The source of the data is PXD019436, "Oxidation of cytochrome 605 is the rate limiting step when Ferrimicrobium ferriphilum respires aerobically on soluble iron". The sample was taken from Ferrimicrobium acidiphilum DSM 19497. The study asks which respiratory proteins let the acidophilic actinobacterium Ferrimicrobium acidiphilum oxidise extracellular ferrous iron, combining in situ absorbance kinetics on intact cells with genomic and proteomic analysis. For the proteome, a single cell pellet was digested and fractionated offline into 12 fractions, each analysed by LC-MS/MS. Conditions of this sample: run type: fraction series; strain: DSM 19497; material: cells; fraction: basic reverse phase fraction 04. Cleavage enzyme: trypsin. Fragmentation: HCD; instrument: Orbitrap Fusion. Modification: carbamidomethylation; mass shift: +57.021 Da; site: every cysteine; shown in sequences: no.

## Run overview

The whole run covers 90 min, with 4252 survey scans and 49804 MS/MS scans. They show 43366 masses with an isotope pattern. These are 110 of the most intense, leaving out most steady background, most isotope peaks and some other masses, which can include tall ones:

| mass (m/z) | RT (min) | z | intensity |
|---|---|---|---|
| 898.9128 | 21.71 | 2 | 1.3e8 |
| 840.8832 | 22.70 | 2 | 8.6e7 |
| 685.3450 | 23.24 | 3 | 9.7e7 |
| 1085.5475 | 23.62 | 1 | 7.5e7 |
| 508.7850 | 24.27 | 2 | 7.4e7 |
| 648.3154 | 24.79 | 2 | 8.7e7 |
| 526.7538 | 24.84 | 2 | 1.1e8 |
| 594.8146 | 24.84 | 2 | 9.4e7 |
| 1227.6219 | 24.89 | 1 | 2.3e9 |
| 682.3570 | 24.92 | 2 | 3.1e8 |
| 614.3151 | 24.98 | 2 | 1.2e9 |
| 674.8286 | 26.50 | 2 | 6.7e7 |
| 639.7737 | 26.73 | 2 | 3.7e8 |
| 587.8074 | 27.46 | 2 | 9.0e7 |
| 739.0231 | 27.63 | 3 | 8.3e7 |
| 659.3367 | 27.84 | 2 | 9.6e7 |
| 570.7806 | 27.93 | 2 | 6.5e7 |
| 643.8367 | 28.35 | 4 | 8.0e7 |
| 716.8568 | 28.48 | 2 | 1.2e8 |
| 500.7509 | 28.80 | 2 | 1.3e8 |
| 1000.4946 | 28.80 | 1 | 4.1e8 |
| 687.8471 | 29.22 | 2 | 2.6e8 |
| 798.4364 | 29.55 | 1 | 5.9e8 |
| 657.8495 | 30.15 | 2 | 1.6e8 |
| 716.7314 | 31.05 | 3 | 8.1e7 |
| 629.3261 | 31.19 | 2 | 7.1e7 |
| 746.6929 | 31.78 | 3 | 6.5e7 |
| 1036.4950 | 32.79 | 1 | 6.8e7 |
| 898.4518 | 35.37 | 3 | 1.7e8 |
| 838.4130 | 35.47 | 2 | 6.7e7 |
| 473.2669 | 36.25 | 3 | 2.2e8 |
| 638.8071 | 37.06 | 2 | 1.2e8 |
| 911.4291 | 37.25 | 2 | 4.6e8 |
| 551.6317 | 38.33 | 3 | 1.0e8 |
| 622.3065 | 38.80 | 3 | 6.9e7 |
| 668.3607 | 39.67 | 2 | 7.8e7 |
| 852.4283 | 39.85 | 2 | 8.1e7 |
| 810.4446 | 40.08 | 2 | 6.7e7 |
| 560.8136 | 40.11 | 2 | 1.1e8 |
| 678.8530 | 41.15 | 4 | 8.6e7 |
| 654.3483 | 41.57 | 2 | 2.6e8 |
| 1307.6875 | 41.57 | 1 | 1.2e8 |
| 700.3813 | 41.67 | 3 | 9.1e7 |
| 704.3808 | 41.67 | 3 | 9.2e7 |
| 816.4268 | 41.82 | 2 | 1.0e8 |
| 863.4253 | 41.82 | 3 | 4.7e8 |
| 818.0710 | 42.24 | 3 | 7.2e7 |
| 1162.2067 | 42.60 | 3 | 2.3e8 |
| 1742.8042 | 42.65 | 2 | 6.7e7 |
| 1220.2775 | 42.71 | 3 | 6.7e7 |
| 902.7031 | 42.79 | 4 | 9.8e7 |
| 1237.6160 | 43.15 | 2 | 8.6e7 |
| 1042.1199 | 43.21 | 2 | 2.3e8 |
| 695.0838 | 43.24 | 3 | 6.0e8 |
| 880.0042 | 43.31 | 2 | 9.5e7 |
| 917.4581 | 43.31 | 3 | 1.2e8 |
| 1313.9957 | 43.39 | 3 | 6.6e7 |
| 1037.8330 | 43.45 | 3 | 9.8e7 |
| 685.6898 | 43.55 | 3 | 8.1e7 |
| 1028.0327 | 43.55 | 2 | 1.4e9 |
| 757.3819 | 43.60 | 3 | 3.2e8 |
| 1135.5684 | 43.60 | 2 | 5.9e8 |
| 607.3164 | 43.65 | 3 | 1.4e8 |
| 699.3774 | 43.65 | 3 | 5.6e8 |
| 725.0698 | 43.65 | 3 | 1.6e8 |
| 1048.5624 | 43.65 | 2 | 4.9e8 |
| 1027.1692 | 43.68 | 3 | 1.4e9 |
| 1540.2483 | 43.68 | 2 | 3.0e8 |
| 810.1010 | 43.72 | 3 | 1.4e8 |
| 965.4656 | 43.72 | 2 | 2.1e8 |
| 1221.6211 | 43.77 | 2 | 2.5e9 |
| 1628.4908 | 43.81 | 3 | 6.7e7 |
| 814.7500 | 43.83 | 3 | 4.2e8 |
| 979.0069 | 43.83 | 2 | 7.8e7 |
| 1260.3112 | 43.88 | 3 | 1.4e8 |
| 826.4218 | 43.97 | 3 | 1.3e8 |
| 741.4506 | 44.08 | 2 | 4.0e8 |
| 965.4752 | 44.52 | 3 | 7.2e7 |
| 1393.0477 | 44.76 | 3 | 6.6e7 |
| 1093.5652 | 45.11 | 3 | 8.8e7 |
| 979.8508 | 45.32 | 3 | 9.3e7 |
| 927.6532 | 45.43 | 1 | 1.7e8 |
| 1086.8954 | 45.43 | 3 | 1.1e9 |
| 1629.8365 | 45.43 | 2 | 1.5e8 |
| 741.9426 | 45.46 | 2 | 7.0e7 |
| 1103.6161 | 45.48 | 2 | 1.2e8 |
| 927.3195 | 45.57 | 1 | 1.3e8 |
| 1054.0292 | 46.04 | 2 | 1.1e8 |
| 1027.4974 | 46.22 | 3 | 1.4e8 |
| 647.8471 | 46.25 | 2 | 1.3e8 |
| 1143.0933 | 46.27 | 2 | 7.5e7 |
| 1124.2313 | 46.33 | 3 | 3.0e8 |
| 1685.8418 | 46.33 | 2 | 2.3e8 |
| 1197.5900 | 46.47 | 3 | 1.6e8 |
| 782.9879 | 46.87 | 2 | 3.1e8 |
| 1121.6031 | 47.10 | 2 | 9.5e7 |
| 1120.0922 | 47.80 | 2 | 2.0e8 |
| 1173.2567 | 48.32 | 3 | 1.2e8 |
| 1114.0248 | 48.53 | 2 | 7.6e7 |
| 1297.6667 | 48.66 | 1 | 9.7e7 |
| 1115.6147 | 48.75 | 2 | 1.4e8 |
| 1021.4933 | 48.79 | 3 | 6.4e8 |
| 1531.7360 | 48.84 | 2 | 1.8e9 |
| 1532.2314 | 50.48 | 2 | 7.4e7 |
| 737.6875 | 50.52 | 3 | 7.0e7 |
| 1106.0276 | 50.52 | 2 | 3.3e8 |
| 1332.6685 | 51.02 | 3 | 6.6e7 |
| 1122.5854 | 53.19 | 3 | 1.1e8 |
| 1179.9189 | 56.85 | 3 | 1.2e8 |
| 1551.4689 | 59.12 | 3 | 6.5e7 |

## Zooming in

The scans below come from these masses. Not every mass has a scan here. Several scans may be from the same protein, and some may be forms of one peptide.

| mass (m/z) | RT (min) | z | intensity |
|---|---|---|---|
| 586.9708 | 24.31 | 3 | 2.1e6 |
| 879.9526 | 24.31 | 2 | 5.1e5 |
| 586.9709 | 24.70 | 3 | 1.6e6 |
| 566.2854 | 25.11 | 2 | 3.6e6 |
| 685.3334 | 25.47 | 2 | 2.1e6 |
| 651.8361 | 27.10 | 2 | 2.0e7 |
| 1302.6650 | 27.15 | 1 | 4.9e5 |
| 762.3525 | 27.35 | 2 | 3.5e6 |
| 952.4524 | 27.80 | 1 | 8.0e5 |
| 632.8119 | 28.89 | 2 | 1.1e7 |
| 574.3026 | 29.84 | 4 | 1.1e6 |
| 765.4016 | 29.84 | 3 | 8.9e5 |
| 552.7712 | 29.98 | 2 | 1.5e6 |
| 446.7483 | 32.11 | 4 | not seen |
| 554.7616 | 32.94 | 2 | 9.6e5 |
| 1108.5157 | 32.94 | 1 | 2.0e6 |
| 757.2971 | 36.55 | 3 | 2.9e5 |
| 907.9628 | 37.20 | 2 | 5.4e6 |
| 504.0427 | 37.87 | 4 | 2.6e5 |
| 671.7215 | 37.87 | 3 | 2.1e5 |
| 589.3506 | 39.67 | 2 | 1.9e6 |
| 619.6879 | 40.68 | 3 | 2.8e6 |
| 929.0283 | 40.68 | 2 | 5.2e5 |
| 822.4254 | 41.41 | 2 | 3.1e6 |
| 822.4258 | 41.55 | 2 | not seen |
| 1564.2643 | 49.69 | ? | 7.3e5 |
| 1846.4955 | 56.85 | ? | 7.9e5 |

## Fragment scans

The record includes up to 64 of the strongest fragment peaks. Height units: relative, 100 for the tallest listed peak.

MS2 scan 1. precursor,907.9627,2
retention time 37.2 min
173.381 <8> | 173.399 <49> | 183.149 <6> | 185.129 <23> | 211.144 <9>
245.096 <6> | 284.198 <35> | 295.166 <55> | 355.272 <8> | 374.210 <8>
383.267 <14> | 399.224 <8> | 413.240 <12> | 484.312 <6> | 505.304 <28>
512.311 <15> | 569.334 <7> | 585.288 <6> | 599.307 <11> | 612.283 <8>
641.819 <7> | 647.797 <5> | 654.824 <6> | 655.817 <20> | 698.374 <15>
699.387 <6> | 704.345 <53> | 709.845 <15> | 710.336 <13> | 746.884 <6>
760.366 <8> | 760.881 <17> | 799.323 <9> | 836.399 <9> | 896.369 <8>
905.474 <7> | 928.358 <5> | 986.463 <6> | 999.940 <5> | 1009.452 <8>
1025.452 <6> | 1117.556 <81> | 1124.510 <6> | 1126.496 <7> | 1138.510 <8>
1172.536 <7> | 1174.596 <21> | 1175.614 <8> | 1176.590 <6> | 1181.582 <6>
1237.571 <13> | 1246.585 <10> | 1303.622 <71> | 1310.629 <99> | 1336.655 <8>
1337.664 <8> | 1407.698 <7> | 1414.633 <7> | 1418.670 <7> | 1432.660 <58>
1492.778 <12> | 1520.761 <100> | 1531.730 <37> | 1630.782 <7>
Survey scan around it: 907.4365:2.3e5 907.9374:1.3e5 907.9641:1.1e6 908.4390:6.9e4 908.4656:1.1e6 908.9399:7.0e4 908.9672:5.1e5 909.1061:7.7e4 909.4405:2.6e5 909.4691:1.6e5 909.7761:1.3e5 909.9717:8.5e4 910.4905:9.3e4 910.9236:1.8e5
Interpreted peaks: b14 = 1520.761, b12 = 1310.629, y9 = 1117.556, y11 = 1303.622, y12 = 1432.660, y2 = 295.166, b13++ = 704.345, y13 = 1531.730, b3 = 284.198, y4 = 505.304, b2 = 185.129, b12++ = 655.817, b14++ = 760.881, b7 = 698.374, b5 = 512.311, b4 = 383.267, a14 = 1492.778, internal PI = 211.144, internal PIY = 374.210, a4 = 355.272, internal AVVE = 399.224, y7 = 905.474, b6 = 569.334, a5 = 484.312, b11 = 1181.582, internal PI-CO = 183.149
Proposed peptide: IAVVEGEPDRDEPIYL (0.99)

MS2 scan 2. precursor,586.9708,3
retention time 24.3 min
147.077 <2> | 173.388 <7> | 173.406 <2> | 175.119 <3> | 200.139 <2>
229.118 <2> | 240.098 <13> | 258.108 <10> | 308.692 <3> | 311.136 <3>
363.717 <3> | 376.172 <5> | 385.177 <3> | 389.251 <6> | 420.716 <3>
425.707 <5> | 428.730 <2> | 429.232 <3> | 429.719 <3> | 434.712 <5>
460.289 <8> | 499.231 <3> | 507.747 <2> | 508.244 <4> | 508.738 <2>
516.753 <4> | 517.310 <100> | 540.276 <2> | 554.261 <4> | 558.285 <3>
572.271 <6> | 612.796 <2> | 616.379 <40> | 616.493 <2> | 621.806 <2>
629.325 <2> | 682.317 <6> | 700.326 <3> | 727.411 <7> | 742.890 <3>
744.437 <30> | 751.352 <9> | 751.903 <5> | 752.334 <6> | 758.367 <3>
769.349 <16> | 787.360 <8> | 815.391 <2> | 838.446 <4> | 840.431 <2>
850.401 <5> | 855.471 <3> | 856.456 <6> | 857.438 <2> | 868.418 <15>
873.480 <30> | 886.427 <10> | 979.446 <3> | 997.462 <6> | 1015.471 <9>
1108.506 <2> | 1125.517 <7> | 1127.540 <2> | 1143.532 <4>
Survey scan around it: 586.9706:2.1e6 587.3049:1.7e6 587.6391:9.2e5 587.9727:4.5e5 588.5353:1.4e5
Interpreted peaks: y5 = 517.310, y6 = 616.379, y7 = 744.437, y8 = 873.480, b7-H2O = 769.349, b8-H2O = 868.418, b2-H2O = 240.098, b8 = 886.427, b2 = 258.108, b9 = 1015.471, y4 = 460.289, b7 = 787.360, y7-NH3 = 727.411, b10-H2O = 1125.517, b5 = 572.271, b9-H2O = 997.462, y3 = 389.251, y8-NH3 = 856.456, b6-H2O = 682.317, b8-H2O++ = 434.712, b10 = 1143.532, b5-H2O = 554.261, b9++ = 508.244, y8-H2O = 855.471, b7-H2O++ = 385.177, y1 = 175.119, b3-H2O = 311.136, y7-H2O++ = 363.717, b9-H2O++ = 499.231, y6++ = 308.692, b6 = 700.326, y14-NH3++ = 742.890, b11++ = 621.806, y8-NH3++ = 428.730, internal VE = 229.118, b11-H2O++ = 612.796, internal AK = 200.139
Proposed peptide: Q(+0.98)QAKDQSVEQVGATLR (0.98)

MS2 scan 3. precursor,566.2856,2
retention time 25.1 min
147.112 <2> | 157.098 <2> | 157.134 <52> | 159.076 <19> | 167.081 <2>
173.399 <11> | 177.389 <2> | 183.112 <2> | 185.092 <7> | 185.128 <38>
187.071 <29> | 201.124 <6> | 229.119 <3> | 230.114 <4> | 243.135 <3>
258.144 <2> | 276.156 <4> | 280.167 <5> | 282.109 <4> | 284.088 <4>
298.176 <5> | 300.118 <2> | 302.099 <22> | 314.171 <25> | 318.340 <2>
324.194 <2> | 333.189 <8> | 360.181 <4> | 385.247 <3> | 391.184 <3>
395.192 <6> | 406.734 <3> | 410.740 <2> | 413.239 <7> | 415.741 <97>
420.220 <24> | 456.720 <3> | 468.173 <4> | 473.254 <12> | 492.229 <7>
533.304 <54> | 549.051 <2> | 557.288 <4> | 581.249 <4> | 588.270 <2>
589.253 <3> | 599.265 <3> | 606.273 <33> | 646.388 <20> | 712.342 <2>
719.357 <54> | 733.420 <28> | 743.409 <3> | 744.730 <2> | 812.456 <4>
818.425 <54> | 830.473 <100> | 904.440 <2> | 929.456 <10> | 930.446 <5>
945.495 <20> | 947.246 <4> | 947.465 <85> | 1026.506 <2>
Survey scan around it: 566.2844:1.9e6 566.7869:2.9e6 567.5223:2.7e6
Interpreted peaks: y8 = 830.473, y8++ = 415.741, y5 = 533.304, b2 = 187.071, y7 = 733.420, y4 = 420.220, b3 = 302.099, y6 = 646.388, y9 = 945.495, a2 = 159.076, y9++ = 473.254, y3 = 333.189, internal PS = 185.092, internal SI = 201.124, internal PSI = 298.176, internal PSI-H2O = 280.167, b5-H2O = 468.173, y8-H2O = 812.456, b3-H2O = 284.088, internal DPS-H2O = 282.109, b6 = 599.265, y8-H2O++ = 406.734, internal PS-CO = 157.098, internal DPS = 300.118, internal ISG = 258.144, internal SI-H2O = 183.112, internal PS-H2O = 167.081
Proposed peptide: DADPSIISGTR (0.99)

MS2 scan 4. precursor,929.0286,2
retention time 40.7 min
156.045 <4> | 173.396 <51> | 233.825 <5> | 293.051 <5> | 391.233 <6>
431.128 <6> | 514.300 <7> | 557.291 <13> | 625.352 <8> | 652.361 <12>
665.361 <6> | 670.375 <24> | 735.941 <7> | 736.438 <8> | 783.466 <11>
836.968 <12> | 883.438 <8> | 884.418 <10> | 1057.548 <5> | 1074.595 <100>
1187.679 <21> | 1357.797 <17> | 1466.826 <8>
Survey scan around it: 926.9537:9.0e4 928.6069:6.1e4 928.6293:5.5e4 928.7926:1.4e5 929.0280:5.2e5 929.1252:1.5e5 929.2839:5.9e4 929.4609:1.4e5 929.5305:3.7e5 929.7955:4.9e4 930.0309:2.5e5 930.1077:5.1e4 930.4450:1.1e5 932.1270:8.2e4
Interpreted peaks: y9 = 1074.595, b7 = 670.375, y10 = 1187.679, y12 = 1357.797, b6 = 557.291, y15++ = 836.968, b7-H2O = 652.361, b8 = 783.466, b14 = 1466.826, y13++ iso1 = 736.438, y13++ = 735.941, y3 = 391.233, y9-NH3 = 1057.548
Proposed peptide: ALSDLGLIPSTLREPFK (0.90)

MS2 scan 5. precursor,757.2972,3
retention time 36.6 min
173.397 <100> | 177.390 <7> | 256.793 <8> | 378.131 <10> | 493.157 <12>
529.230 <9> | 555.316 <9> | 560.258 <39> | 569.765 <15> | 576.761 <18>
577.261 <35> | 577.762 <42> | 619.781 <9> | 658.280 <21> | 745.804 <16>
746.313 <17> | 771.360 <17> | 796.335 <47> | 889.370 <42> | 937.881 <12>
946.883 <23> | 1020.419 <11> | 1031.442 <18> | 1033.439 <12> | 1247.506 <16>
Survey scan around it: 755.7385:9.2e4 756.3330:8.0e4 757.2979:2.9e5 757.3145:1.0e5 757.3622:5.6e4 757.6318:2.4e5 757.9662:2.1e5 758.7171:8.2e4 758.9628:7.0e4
Interpreted peaks: y13++ = 796.335, y14++ = 889.370, y15++ = 946.883, y5 = 658.280, y8 = 1031.442, y12++ iso1 = 746.313, y6 = 771.360, y12++ = 745.804, y10 = 1247.506, y15-H2O++ = 937.881, b4 = 493.157, y16++ = 1020.419, b3 = 378.131, y4 = 529.230
Proposed peptide: DDFDWTDQTDEMIEGCHR (0.99)

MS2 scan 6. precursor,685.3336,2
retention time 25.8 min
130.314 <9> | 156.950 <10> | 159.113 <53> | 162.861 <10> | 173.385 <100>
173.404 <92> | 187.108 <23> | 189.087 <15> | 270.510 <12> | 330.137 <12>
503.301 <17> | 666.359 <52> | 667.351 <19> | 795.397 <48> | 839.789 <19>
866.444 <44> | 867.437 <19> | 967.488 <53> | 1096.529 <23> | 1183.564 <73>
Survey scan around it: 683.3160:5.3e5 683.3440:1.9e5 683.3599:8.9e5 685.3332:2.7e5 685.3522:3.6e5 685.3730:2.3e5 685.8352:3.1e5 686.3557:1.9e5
Interpreted peaks: y11 = 1183.564, y9 = 967.488, a2 = 159.113, y6 = 666.359, y7 = 795.397, y8 = 866.444, y10 = 1096.529, b2 = 187.108, y5 = 503.301
Proposed peptide: SVSETAEYGGLTR (0.99)

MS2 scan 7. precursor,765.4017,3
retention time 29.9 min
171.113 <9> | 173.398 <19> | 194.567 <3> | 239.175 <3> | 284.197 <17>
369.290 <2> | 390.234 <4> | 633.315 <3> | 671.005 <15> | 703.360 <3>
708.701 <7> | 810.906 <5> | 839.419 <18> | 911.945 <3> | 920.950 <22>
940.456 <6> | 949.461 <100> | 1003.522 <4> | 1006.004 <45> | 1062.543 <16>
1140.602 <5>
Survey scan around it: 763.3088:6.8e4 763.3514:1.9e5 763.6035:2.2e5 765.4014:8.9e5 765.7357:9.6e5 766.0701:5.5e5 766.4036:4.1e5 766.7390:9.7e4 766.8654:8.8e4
Interpreted peaks: y19++ = 949.461, y20++ = 1006.004, y18++ = 920.950, y17++ = 839.419, b3 = 284.197, y21++ = 1062.543, y20+++ = 671.005, b2 = 171.113, y21+++ = 708.701, y19-H2O++ = 940.456, y11 = 1140.602, y16++ = 810.906, y4 = 390.234, y18-H2O++ = 911.945, y14++ = 703.360
Proposed peptide: VAIIGYGSQGHAHALNLSDSGVK (0.90)

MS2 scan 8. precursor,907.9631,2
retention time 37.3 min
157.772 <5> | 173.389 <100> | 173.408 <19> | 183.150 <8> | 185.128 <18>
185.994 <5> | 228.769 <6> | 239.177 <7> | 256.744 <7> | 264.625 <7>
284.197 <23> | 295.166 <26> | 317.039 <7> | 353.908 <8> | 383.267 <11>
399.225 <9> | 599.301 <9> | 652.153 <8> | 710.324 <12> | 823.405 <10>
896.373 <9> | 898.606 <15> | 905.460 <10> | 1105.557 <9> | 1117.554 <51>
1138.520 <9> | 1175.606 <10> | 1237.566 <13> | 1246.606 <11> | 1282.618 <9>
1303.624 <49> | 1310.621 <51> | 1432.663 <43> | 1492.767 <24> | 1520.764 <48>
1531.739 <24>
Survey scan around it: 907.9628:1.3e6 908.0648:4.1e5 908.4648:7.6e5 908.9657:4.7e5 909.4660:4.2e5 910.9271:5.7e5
The same precursor as scan 1 and at about the same time. Recurring here: scan 1's b12, b14, y2, y7, y9, y11, y12 and y13.
Interpreted peaks: y9 = 1117.554, b12 = 1310.621, y11 = 1303.624, b14 = 1520.764, y12 = 1432.663, y2 = 295.166, y13 = 1531.739, a14 = 1492.767, b3 = 284.197, b2 = 185.128, y10 = 1246.606, b4 = 383.267, y7 = 905.460, internal AVVE = 399.225
Proposed peptide: IAVVEGEPDRDEPIYL (0.99)

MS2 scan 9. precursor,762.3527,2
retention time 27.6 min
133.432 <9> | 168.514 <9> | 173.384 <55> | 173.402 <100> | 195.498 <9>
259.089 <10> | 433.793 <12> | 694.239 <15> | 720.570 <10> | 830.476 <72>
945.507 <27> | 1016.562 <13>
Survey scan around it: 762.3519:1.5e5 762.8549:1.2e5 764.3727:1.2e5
Compared with scan 3, this peptide measures about 392.13 Da heavier. Shared peaks include that scan's y8 and y9. Moved by the same mass: scan 3's b3 to 694.239 (b6 here).
Interpreted peaks: y8 = 830.476, y9 = 945.507, b6 = 694.239
Proposed peptide: YDNDADPSIISGTR (0.60)

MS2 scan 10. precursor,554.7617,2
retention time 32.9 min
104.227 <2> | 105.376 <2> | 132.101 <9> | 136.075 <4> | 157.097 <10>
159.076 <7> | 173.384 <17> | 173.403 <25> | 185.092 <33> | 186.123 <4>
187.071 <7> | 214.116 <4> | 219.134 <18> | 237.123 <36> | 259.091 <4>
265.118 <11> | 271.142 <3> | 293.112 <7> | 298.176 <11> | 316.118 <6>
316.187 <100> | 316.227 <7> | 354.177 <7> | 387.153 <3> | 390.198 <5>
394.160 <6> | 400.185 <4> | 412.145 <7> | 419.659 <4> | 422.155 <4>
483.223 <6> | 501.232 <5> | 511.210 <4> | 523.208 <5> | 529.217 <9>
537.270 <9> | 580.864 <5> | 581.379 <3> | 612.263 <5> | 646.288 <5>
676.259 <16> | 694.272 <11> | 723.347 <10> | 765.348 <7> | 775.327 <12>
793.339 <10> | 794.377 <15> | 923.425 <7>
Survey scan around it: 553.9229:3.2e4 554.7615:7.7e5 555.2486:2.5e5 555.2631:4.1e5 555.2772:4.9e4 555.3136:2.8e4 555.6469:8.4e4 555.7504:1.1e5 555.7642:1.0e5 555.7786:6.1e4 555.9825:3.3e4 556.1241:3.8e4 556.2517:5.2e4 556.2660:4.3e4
Interpreted peaks: y3 = 316.187, a2 = 237.123, internal PS = 185.092, y2 = 219.134, b7-H2O = 676.259, b8-H2O = 775.327, b2 = 265.118, b7 = 694.272, y3-H2O = 298.176, b8 = 793.339, internal GV = 157.097, y1 = 132.101, internal EG-CO = 159.076, internal EG = 187.071, internal YE = 293.112, b3 = 394.160, b4 = 523.208, imm. Y = 136.075, internal EE = 259.091, internal GGV = 214.116, internal YEE = 422.155, internal GGGV = 271.142
Proposed peptide: TYEEGGGVPSL (0.99)

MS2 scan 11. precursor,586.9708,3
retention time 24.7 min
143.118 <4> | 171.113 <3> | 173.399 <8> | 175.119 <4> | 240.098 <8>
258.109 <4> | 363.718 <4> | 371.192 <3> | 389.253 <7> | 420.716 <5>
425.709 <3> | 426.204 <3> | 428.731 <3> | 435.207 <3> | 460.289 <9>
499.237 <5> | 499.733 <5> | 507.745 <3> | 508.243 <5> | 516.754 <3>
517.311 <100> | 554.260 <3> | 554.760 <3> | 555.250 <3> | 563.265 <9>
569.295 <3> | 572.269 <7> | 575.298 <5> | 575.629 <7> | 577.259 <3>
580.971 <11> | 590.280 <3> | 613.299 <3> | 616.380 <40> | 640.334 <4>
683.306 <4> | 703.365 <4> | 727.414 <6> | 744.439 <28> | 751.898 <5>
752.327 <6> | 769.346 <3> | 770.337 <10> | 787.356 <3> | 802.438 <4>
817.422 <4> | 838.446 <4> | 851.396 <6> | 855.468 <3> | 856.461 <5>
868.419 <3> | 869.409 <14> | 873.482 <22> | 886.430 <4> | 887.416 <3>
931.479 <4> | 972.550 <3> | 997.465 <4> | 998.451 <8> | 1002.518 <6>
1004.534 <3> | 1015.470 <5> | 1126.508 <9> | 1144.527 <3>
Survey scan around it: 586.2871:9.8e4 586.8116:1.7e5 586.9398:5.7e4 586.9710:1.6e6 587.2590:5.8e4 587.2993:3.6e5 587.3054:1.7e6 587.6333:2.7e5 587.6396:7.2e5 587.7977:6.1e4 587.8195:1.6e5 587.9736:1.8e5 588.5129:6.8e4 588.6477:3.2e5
The same precursor as scan 2 and at about the same time. A modification may sit on another residue here, which would move the fragments between the two sites. Shared peaks include scan 2's b9++, y1, y3, y4, y5, y6, y7 and y8.
Interpreted peaks: y5 = 517.311, y6 = 616.380, y7 = 744.439, y8 = 873.482, b8-NH3 = 869.409, prec-H2O+++ = 580.971, b7-NH3 = 770.337, b10-H2O++ = 563.265, b10-NH3 = 1126.508, y4 = 460.289, b9-NH3 = 998.451, b2-H2O = 240.098, y3 = 389.253, b5 = 572.269, y7-NH3 = 727.414, b9 = 1015.470, b9-H2O++ = 499.237, b9++ = 508.243, y8-NH3 = 856.461, b6-NH3 = 683.306, b2 = 258.109, b8 = 886.430, y7-H2O++ = 363.718, b9-H2O = 997.465, y1 = 175.119, b7 = 787.356, b5-H2O = 554.260, y8-H2O = 855.468, b8-NH3++ = 435.207, y8-NH3++ = 428.731, b7-H2O = 769.346, b8-H2O = 868.419, y9 = 972.550
Proposed peptide: QQ(+0.98)AKDQSVEQVGATLR (0.80) / QQAKDQ(+0.98)SVEQVGATLR (0.15)
The site of the modification is ambiguous.

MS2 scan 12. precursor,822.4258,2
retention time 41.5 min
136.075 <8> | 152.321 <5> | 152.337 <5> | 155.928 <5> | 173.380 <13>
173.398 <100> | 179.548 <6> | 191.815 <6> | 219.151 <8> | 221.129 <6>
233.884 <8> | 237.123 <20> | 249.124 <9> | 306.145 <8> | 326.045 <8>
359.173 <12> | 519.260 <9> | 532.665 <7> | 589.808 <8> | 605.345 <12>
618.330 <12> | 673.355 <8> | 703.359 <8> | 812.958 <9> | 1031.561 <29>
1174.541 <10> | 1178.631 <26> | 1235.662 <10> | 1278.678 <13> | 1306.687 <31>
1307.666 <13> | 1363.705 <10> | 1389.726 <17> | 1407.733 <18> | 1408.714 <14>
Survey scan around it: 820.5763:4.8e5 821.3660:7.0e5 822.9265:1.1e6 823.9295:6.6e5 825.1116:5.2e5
Interpreted peaks: b12 = 1306.687, b9 = 1031.561, b10 = 1178.631, y2 = 237.123, b13 = 1407.733, b13-H2O = 1389.726, b5 = 605.345, b11++ = 618.330, b11 = 1235.662, a2 = 219.151
Proposed peptide: VFTTRPDTIFGATFA (0.90)

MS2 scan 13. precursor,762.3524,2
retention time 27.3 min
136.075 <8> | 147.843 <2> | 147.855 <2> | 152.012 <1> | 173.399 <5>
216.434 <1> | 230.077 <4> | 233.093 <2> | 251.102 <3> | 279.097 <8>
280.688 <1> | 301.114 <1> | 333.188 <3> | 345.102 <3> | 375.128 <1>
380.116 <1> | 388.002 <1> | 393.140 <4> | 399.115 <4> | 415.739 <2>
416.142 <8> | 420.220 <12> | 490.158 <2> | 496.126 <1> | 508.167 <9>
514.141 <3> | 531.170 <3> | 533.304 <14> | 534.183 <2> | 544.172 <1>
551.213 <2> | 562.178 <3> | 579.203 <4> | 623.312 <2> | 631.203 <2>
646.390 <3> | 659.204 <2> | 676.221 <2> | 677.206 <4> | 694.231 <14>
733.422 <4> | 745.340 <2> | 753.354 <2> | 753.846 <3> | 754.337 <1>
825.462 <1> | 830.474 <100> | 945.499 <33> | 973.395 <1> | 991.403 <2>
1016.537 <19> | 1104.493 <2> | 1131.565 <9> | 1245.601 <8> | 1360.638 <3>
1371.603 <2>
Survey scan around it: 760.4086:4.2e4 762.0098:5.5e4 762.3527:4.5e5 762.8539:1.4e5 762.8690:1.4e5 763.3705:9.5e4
Compared with scan 3, the neutral mass is about 392.13 Da heavier. The peaks in common include that scan's y3, y4, y5, y6, y7, y8, y8++ and y9. Moved by the same mass: that scan's b2 to 579.203 (b5 here), b3 to 694.231 (b6 here), b6 to 991.403 (b9 here).
Interpreted peaks: y8 = 830.474, y9 = 945.499, y10 = 1016.537, b6 = 694.231, y5 = 533.304, y4 = 420.220, b4 = 508.167, y11 = 1131.565, b2 = 279.097, imm. Y = 136.075, y12 = 1245.601, internal DNDA = 416.142, b3 = 393.140, y7 = 733.422, b5 = 579.203, internal DN = 230.077, b6-NH3 = 677.206, a2 = 251.102, y13 = 1360.638, y6 = 646.390, prec-NH3++ = 753.846, internal DND = 345.102, y3 = 333.188, b5-NH3 = 562.178, b6-H2O = 676.221, a5 = 551.213, y12++ = 623.312, b9 = 991.403, b4-H2O = 490.158, prec-H2O++ = 753.354, y8++ = 415.739, b10 = 1104.493, b9-H2O = 973.395, internal NDA = 301.114, b3-H2O = 375.128
Proposed peptide: YDNDADPSIISGTR (0.99)

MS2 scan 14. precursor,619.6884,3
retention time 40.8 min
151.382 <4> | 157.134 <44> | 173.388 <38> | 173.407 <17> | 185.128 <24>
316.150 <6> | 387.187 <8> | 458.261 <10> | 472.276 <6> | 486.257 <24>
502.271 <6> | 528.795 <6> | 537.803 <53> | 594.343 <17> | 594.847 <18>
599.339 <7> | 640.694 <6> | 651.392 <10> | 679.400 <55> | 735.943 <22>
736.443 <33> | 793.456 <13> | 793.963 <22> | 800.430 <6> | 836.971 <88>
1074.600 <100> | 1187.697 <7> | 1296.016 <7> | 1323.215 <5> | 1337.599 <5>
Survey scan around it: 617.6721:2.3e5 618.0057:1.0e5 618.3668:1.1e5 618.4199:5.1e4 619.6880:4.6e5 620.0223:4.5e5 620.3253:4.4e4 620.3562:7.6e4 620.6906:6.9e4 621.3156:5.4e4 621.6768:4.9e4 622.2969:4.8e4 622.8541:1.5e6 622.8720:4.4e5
The same neutral mass as scan 4, at another charge and at about the same time. The peaks in common include scan 4's y9, y10, y13++ and y15++.
Interpreted peaks: y9 = 1074.600, y15++ = 836.971, y12++ = 679.400, y9++ = 537.803, a2 = 157.134, y13++ iso1 = 736.443, b2 = 185.128, y13++ = 735.943, y14++ iso1 = 793.963, y10++ iso1 = 594.847, y10++ = 594.343, y14++ = 793.456, b4 = 387.187, y10 = 1187.697, y9-H2O++ = 528.795, y4-H2O = 502.271, internal LSD = 316.150
Proposed peptide: ALSDLGLIPSTLREPFK (0.90)

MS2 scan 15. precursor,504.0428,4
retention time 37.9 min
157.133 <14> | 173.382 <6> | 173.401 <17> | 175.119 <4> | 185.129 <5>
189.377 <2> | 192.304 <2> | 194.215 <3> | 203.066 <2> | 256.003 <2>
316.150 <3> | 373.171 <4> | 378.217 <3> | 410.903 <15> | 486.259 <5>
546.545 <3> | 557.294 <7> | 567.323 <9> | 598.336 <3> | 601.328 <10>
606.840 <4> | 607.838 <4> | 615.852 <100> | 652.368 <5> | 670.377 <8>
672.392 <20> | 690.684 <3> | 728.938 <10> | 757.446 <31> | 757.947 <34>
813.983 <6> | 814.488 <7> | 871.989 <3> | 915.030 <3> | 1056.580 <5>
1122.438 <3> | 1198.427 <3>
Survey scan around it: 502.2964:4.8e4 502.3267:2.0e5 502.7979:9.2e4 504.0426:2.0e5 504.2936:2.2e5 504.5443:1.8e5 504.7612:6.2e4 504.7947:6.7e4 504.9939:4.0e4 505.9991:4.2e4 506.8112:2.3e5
Compared with scan 14, this peptide measures about 156.10 Da heavier. Shared peaks include that scan's b2. Moved by the same mass, divided by the ion's charge: scan 14's y9++ to 615.852 (y10++ here), y10++ to 672.392 (y11++ here), y12++ to 757.446 (y13++ here), y13++ to 813.983 (y14++ here), y15++ to 915.030 (y16++ here).
Interpreted peaks: y10++ = 615.852, y13++ iso1 = 757.947, y13++ = 757.446, y11++ = 672.392, y10+++ = 410.903, a2 = 157.133, y12++ = 728.938, y9++ = 567.323, b7 = 670.377, y14++ iso1 = 814.488, b6 = 557.294, y14++ = 813.983, b2 = 185.129, b7-H2O = 652.368, internal SDLG = 373.171, y10-H2O++ = 606.840, y1 = 175.119, y16++ = 915.030, internal LSD = 316.150, internal SD = 203.066
Proposed peptide: ALSDLGLIPSTLREPFKR (0.90)

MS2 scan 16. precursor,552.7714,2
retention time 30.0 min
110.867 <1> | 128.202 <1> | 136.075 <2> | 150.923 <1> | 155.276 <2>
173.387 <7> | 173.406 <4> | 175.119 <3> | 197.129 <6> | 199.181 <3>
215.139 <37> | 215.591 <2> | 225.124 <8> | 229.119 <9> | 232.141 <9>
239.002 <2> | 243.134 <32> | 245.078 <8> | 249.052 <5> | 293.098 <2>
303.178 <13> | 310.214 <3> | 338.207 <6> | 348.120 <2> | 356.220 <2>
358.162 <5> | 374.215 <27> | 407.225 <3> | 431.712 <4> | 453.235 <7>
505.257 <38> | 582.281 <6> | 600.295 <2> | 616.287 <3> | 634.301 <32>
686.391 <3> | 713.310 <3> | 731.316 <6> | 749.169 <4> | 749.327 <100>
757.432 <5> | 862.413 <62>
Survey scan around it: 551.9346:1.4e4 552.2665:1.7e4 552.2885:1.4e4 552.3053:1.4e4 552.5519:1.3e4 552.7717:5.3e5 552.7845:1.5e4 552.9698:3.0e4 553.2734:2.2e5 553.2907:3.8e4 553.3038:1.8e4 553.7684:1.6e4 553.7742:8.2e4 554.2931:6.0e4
Interpreted peaks: y7 = 749.327, y8 = 862.413, y5 = 505.257, a2 = 215.139, b2 = 243.134, y6 = 634.301, y4 = 374.215, y3 = 303.178, internal ID = 229.119, y2 = 232.141, internal DE = 245.078, b2-H2O = 225.124, b4-H2O = 453.235, b5-H2O = 582.281, b3-H2O = 338.207, internal IDE = 358.162, y8++ = 431.712, y6-H2O = 616.287, y1 = 175.119, b5 = 600.295, b3 = 356.220
Proposed peptide: ELIDEMAAGR (0.99)

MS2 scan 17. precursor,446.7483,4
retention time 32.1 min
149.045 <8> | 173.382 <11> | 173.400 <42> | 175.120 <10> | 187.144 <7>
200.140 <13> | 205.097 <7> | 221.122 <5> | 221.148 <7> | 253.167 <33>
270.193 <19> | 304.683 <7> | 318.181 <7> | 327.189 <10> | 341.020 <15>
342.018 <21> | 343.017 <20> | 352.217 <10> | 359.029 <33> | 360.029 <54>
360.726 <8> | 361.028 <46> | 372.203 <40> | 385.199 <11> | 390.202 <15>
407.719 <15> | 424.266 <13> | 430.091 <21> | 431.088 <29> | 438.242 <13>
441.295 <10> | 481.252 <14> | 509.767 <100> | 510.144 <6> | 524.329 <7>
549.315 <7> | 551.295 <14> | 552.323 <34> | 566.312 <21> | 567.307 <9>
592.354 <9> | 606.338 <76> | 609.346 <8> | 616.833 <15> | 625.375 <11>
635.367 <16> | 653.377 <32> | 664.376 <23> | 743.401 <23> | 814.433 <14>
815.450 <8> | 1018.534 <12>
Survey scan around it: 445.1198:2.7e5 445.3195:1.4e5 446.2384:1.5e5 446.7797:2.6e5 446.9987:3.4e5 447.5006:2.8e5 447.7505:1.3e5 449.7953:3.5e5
Interpreted peaks: y9++ = 509.767, y5 = 606.338, y6++ = 372.203, b5 = 552.323, b2-NH3 = 253.167, b6 = 653.377, y6 = 743.401, y10++ = 566.312, b2 = 270.193, b6-H2O = 635.367, y11++ = 616.833, y7++ = 407.719, y7 = 814.433, y8++ = 481.252, b4 = 424.266, y9 = 1018.534, y1 = 175.120, b6++ = 327.189, y4 = 549.315, a5 = 524.329, b6-H2O++ = 318.181, internal GF = 205.097
Proposed peptide: LRPGQTLGFAHGFNIR (0.99)

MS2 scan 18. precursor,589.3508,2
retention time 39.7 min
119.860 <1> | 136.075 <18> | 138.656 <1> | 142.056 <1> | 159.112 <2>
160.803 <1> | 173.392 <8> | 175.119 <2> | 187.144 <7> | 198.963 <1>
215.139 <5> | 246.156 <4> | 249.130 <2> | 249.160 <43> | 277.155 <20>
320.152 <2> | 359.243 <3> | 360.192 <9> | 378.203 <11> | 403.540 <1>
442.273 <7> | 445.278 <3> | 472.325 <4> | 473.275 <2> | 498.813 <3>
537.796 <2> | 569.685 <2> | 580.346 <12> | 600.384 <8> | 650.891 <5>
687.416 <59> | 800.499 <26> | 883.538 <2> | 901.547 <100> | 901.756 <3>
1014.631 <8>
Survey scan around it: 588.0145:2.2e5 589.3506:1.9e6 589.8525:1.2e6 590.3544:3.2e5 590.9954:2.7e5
Interpreted peaks: y8 = 901.547, y6 = 687.416, a2 = 249.160, y7 = 800.499, b2 = 277.155, imm. Y = 136.075, prec-H2O++ = 580.346, b3 = 378.203, b3-H2O = 360.192, y5 = 600.384, y9 = 1014.631, internal LT-CO = 187.144, y8-H2O++ = 442.273, internal LT = 215.139, y4 = 472.325, y2 = 246.156, y3 = 359.243, y9-H2O++ = 498.813, b4-H2O = 473.275, y1 = 175.119, y8-H2O = 883.538
Proposed peptide: YLTISQLIAR (0.99)

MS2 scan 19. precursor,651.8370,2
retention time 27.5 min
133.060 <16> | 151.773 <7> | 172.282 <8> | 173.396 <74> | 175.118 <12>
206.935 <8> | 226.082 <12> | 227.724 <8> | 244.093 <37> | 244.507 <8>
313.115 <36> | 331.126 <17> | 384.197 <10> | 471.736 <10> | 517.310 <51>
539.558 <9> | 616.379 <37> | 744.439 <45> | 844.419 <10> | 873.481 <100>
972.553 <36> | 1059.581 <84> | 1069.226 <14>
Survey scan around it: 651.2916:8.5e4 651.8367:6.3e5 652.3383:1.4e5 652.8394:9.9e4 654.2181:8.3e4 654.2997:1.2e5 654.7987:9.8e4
Relative to scan 2, the neutral mass is about 456.23 Da lighter. The peaks in common include that scan's y1, y5, y6, y7 and y8. Moved by the same mass: scan 2's b6 to 244.093 (b2 here), b7 to 331.126 (b3 here).
Interpreted peaks: y8 = 873.481, y10 = 1059.581, y5 = 517.310, y7 = 744.439, y6 = 616.379, b2 = 244.093, y9 = 972.553, b3-H2O = 313.115, b3 = 331.126, b2-H2O = 226.082, y1 = 175.118
Proposed peptide: DQSVEQVGATLR (0.99)

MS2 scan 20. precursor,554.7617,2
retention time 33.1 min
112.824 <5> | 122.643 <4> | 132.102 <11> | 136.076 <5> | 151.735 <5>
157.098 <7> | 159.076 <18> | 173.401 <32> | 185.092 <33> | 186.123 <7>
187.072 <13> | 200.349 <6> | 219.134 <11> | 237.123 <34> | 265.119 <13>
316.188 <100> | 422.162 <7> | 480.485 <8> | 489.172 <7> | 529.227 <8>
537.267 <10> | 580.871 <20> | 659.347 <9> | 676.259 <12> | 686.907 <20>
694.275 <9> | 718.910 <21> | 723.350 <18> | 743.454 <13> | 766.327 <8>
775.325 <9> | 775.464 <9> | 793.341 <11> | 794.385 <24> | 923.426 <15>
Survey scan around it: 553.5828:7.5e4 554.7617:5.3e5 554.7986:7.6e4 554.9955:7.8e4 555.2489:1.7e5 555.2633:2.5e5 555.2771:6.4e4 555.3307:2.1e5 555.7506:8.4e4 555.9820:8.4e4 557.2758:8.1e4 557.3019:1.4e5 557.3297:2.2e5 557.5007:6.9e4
Same precursor as scan 10 and at about the same time. Shared peaks include that scan's b2, b7, b8, y1, y2 and y3.
Interpreted peaks: y3 = 316.188, a2 = 237.123, b2 = 265.119, b7-H2O = 676.259, y2 = 219.134, b8 = 793.341, y1 = 132.102, b8-H2O = 775.325, b7 = 694.275, imm. Y = 136.076
Proposed peptide: TYEEGGGVPSL (0.99)

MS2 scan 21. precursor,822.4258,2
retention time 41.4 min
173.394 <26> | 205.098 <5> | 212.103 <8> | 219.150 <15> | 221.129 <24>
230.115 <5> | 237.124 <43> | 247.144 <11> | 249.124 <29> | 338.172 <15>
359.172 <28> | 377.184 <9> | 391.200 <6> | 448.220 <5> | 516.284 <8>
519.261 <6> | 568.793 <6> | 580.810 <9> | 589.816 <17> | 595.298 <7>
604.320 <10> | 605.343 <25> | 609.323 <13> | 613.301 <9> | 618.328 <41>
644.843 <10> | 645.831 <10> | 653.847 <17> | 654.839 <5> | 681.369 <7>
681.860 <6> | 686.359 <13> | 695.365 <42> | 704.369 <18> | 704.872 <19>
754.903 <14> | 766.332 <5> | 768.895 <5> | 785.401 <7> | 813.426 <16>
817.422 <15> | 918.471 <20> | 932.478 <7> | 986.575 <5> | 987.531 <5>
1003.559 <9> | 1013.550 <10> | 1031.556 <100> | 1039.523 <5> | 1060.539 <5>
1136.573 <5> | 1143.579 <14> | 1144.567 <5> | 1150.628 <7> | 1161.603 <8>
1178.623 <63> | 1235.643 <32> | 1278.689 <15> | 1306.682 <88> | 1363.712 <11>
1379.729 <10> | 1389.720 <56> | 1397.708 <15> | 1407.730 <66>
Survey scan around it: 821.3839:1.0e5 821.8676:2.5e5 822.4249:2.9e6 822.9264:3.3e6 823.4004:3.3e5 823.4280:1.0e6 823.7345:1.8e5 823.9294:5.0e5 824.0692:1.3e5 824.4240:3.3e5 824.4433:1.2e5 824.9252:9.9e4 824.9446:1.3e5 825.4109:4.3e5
Same precursor as scan 12 and at about the same time. Shared peaks include scan 12's b5, b9, b10, b11, b11++, b12, b13 and y2.
Interpreted peaks: b9 = 1031.556, b12 = 1306.682, b13 = 1407.730, b10 = 1178.623, b13-H2O = 1389.720, y2 = 237.124, b13-H2O++ = 695.365, b11++ = 618.328, b11 = 1235.643, internal FT = 249.124, b5 = 605.343, internal FT-CO = 221.129, b8 = 918.471, b13++ iso1 = 704.872, b13++ = 704.369, b12++ = 653.847, b10++ = 589.816, prec-H2O++ = 813.426, a12 = 1278.689, a2 = 219.150, y3 = 338.172, y13 = 1397.708, b7 = 817.422, b11-H2O++ = 609.323, b2 = 247.144, a13 = 1379.729, b9-H2O = 1013.550, b12-H2O++ = 644.843, b10-H2O++ = 580.810, internal FGAT = 377.184, y6 = 613.301, a9 = 1003.559, b9++ = 516.284, b10-NH3 = 1161.603, internal GAT-H2O = 212.103, a10 = 1150.628, y4-H2O = 391.200, b14-H2O++ = 768.895, y5-H2O = 448.220, internal GAT = 230.115, internal FG = 205.098
Proposed peptide: VFTTRPDTIFGATFA (0.99)

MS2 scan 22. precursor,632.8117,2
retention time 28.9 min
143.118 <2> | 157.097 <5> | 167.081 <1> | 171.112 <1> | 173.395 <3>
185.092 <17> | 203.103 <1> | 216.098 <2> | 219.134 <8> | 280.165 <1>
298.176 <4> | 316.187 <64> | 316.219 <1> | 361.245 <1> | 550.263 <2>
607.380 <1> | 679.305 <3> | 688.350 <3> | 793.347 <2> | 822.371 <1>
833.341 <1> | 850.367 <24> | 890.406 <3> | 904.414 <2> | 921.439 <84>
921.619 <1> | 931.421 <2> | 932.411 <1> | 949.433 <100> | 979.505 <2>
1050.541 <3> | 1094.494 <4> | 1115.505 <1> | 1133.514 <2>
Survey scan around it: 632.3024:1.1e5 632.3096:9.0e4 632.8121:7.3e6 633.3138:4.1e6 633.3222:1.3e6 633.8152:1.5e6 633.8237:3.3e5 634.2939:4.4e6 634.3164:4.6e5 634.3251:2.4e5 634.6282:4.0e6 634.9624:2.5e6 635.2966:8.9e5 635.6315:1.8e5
Relative to scan 10, this peptide measures about 156.10 Da heavier. The peaks in common include scan 10's y2 and y3. Moved by the same mass: scan 10's b3 to 550.263 (b4 here), b4 to 679.305 (b5 here), b7 to 850.367 (b8 here), b8 to 949.433 (b9 here).
Interpreted peaks: b9 = 949.433, a9 = 921.439, y3 = 316.187, b8 = 850.367, internal PS = 185.092, y2 = 219.134, internal GV = 157.097, y3-H2O = 298.176, b5 = 679.305, b11 = 1133.514, b4 = 550.263, b7 = 793.347, b9-H2O = 931.421, b11-H2O = 1115.505, internal PS-H2O = 167.081, b9-NH3 = 932.411, b8-NH3 = 833.341, a8 = 822.371
Proposed peptide: RTYEEGGGVPSL (0.99)

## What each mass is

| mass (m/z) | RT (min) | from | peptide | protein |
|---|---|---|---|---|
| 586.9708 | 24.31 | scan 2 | Q(+0.98)QAKDQSVEQVGATLR | ilvC |
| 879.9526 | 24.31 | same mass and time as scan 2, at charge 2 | Q(+0.98)QAKDQSVEQVGATLR | ilvC |
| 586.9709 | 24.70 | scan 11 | QQ(+0.98)AKDQSVEQVGATLR (site uncertain) | ilvC |
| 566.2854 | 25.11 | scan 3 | DADPSIISGTR | ilvC |
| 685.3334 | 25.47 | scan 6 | SVSETAEYGGLTR | ilvC |
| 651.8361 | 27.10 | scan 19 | DQSVEQVGATLR | ilvC |
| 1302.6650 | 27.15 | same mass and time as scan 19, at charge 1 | DQSVEQVGATLR | ilvC |
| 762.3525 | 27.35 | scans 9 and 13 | YDNDADPSIISGTR | ilvC |
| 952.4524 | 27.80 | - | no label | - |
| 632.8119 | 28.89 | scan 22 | RTYEEGGGVPSL | ilvC |
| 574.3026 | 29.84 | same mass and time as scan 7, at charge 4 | VAIIGYGSQGHAHALNLSDSGVK | ilvC |
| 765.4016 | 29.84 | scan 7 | VAIIGYGSQGHAHALNLSDSGVK | ilvC |
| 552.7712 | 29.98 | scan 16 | ELIDEMAAGR | ilvC |
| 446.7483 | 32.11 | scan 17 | LRPGQTLGFAHGFNIR | ilvC |
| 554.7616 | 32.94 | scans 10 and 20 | TYEEGGGVPSL | ilvC |
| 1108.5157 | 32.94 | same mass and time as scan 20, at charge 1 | TYEEGGGVPSL | ilvC |
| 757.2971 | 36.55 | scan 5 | DDFDWTDQTDEMIEGCHR | leuS |
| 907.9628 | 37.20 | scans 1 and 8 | IAVVEGEPDRDEPIYL | leuS |
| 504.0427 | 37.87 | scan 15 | ALSDLGLIPSTLREPFKR | leuS |
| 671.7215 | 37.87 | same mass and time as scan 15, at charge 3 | ALSDLGLIPSTLREPFKR | leuS |
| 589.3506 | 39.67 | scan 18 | YLTISQLIAR | leuS |
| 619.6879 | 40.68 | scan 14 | ALSDLGLIPSTLREPFK | leuS |
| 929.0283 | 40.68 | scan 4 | ALSDLGLIPSTLREPFK | leuS |
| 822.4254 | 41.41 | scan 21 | VFTTRPDTIFGATFA | leuS |
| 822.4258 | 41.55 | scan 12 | VFTTRPDTIFGATFA | leuS |
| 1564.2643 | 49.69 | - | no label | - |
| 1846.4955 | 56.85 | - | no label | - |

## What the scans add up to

- Scans 1, 4, 5, 8, 12, 14, 15, 18 and 21: 6 peptides of Leucine--tRNA ligase (leuS, A0A0D8FV22). These scans cover residues 255-269, 559-576, 624-641 and 653-676 of its 820 residues.
- Scans 2, 3, 6, 7, 10, 11, 13, 16, 17, 19, 20 and 22: 10 peptides of Ketol-acid reductoisomerase (NADP(+)) (ilvC, A0A0D8FW30). These scans cover residues 6-42, 98-113, 139-150, 250-262, 290-299 and 307-322 of its 340 residues. Scan 9 may belong here too.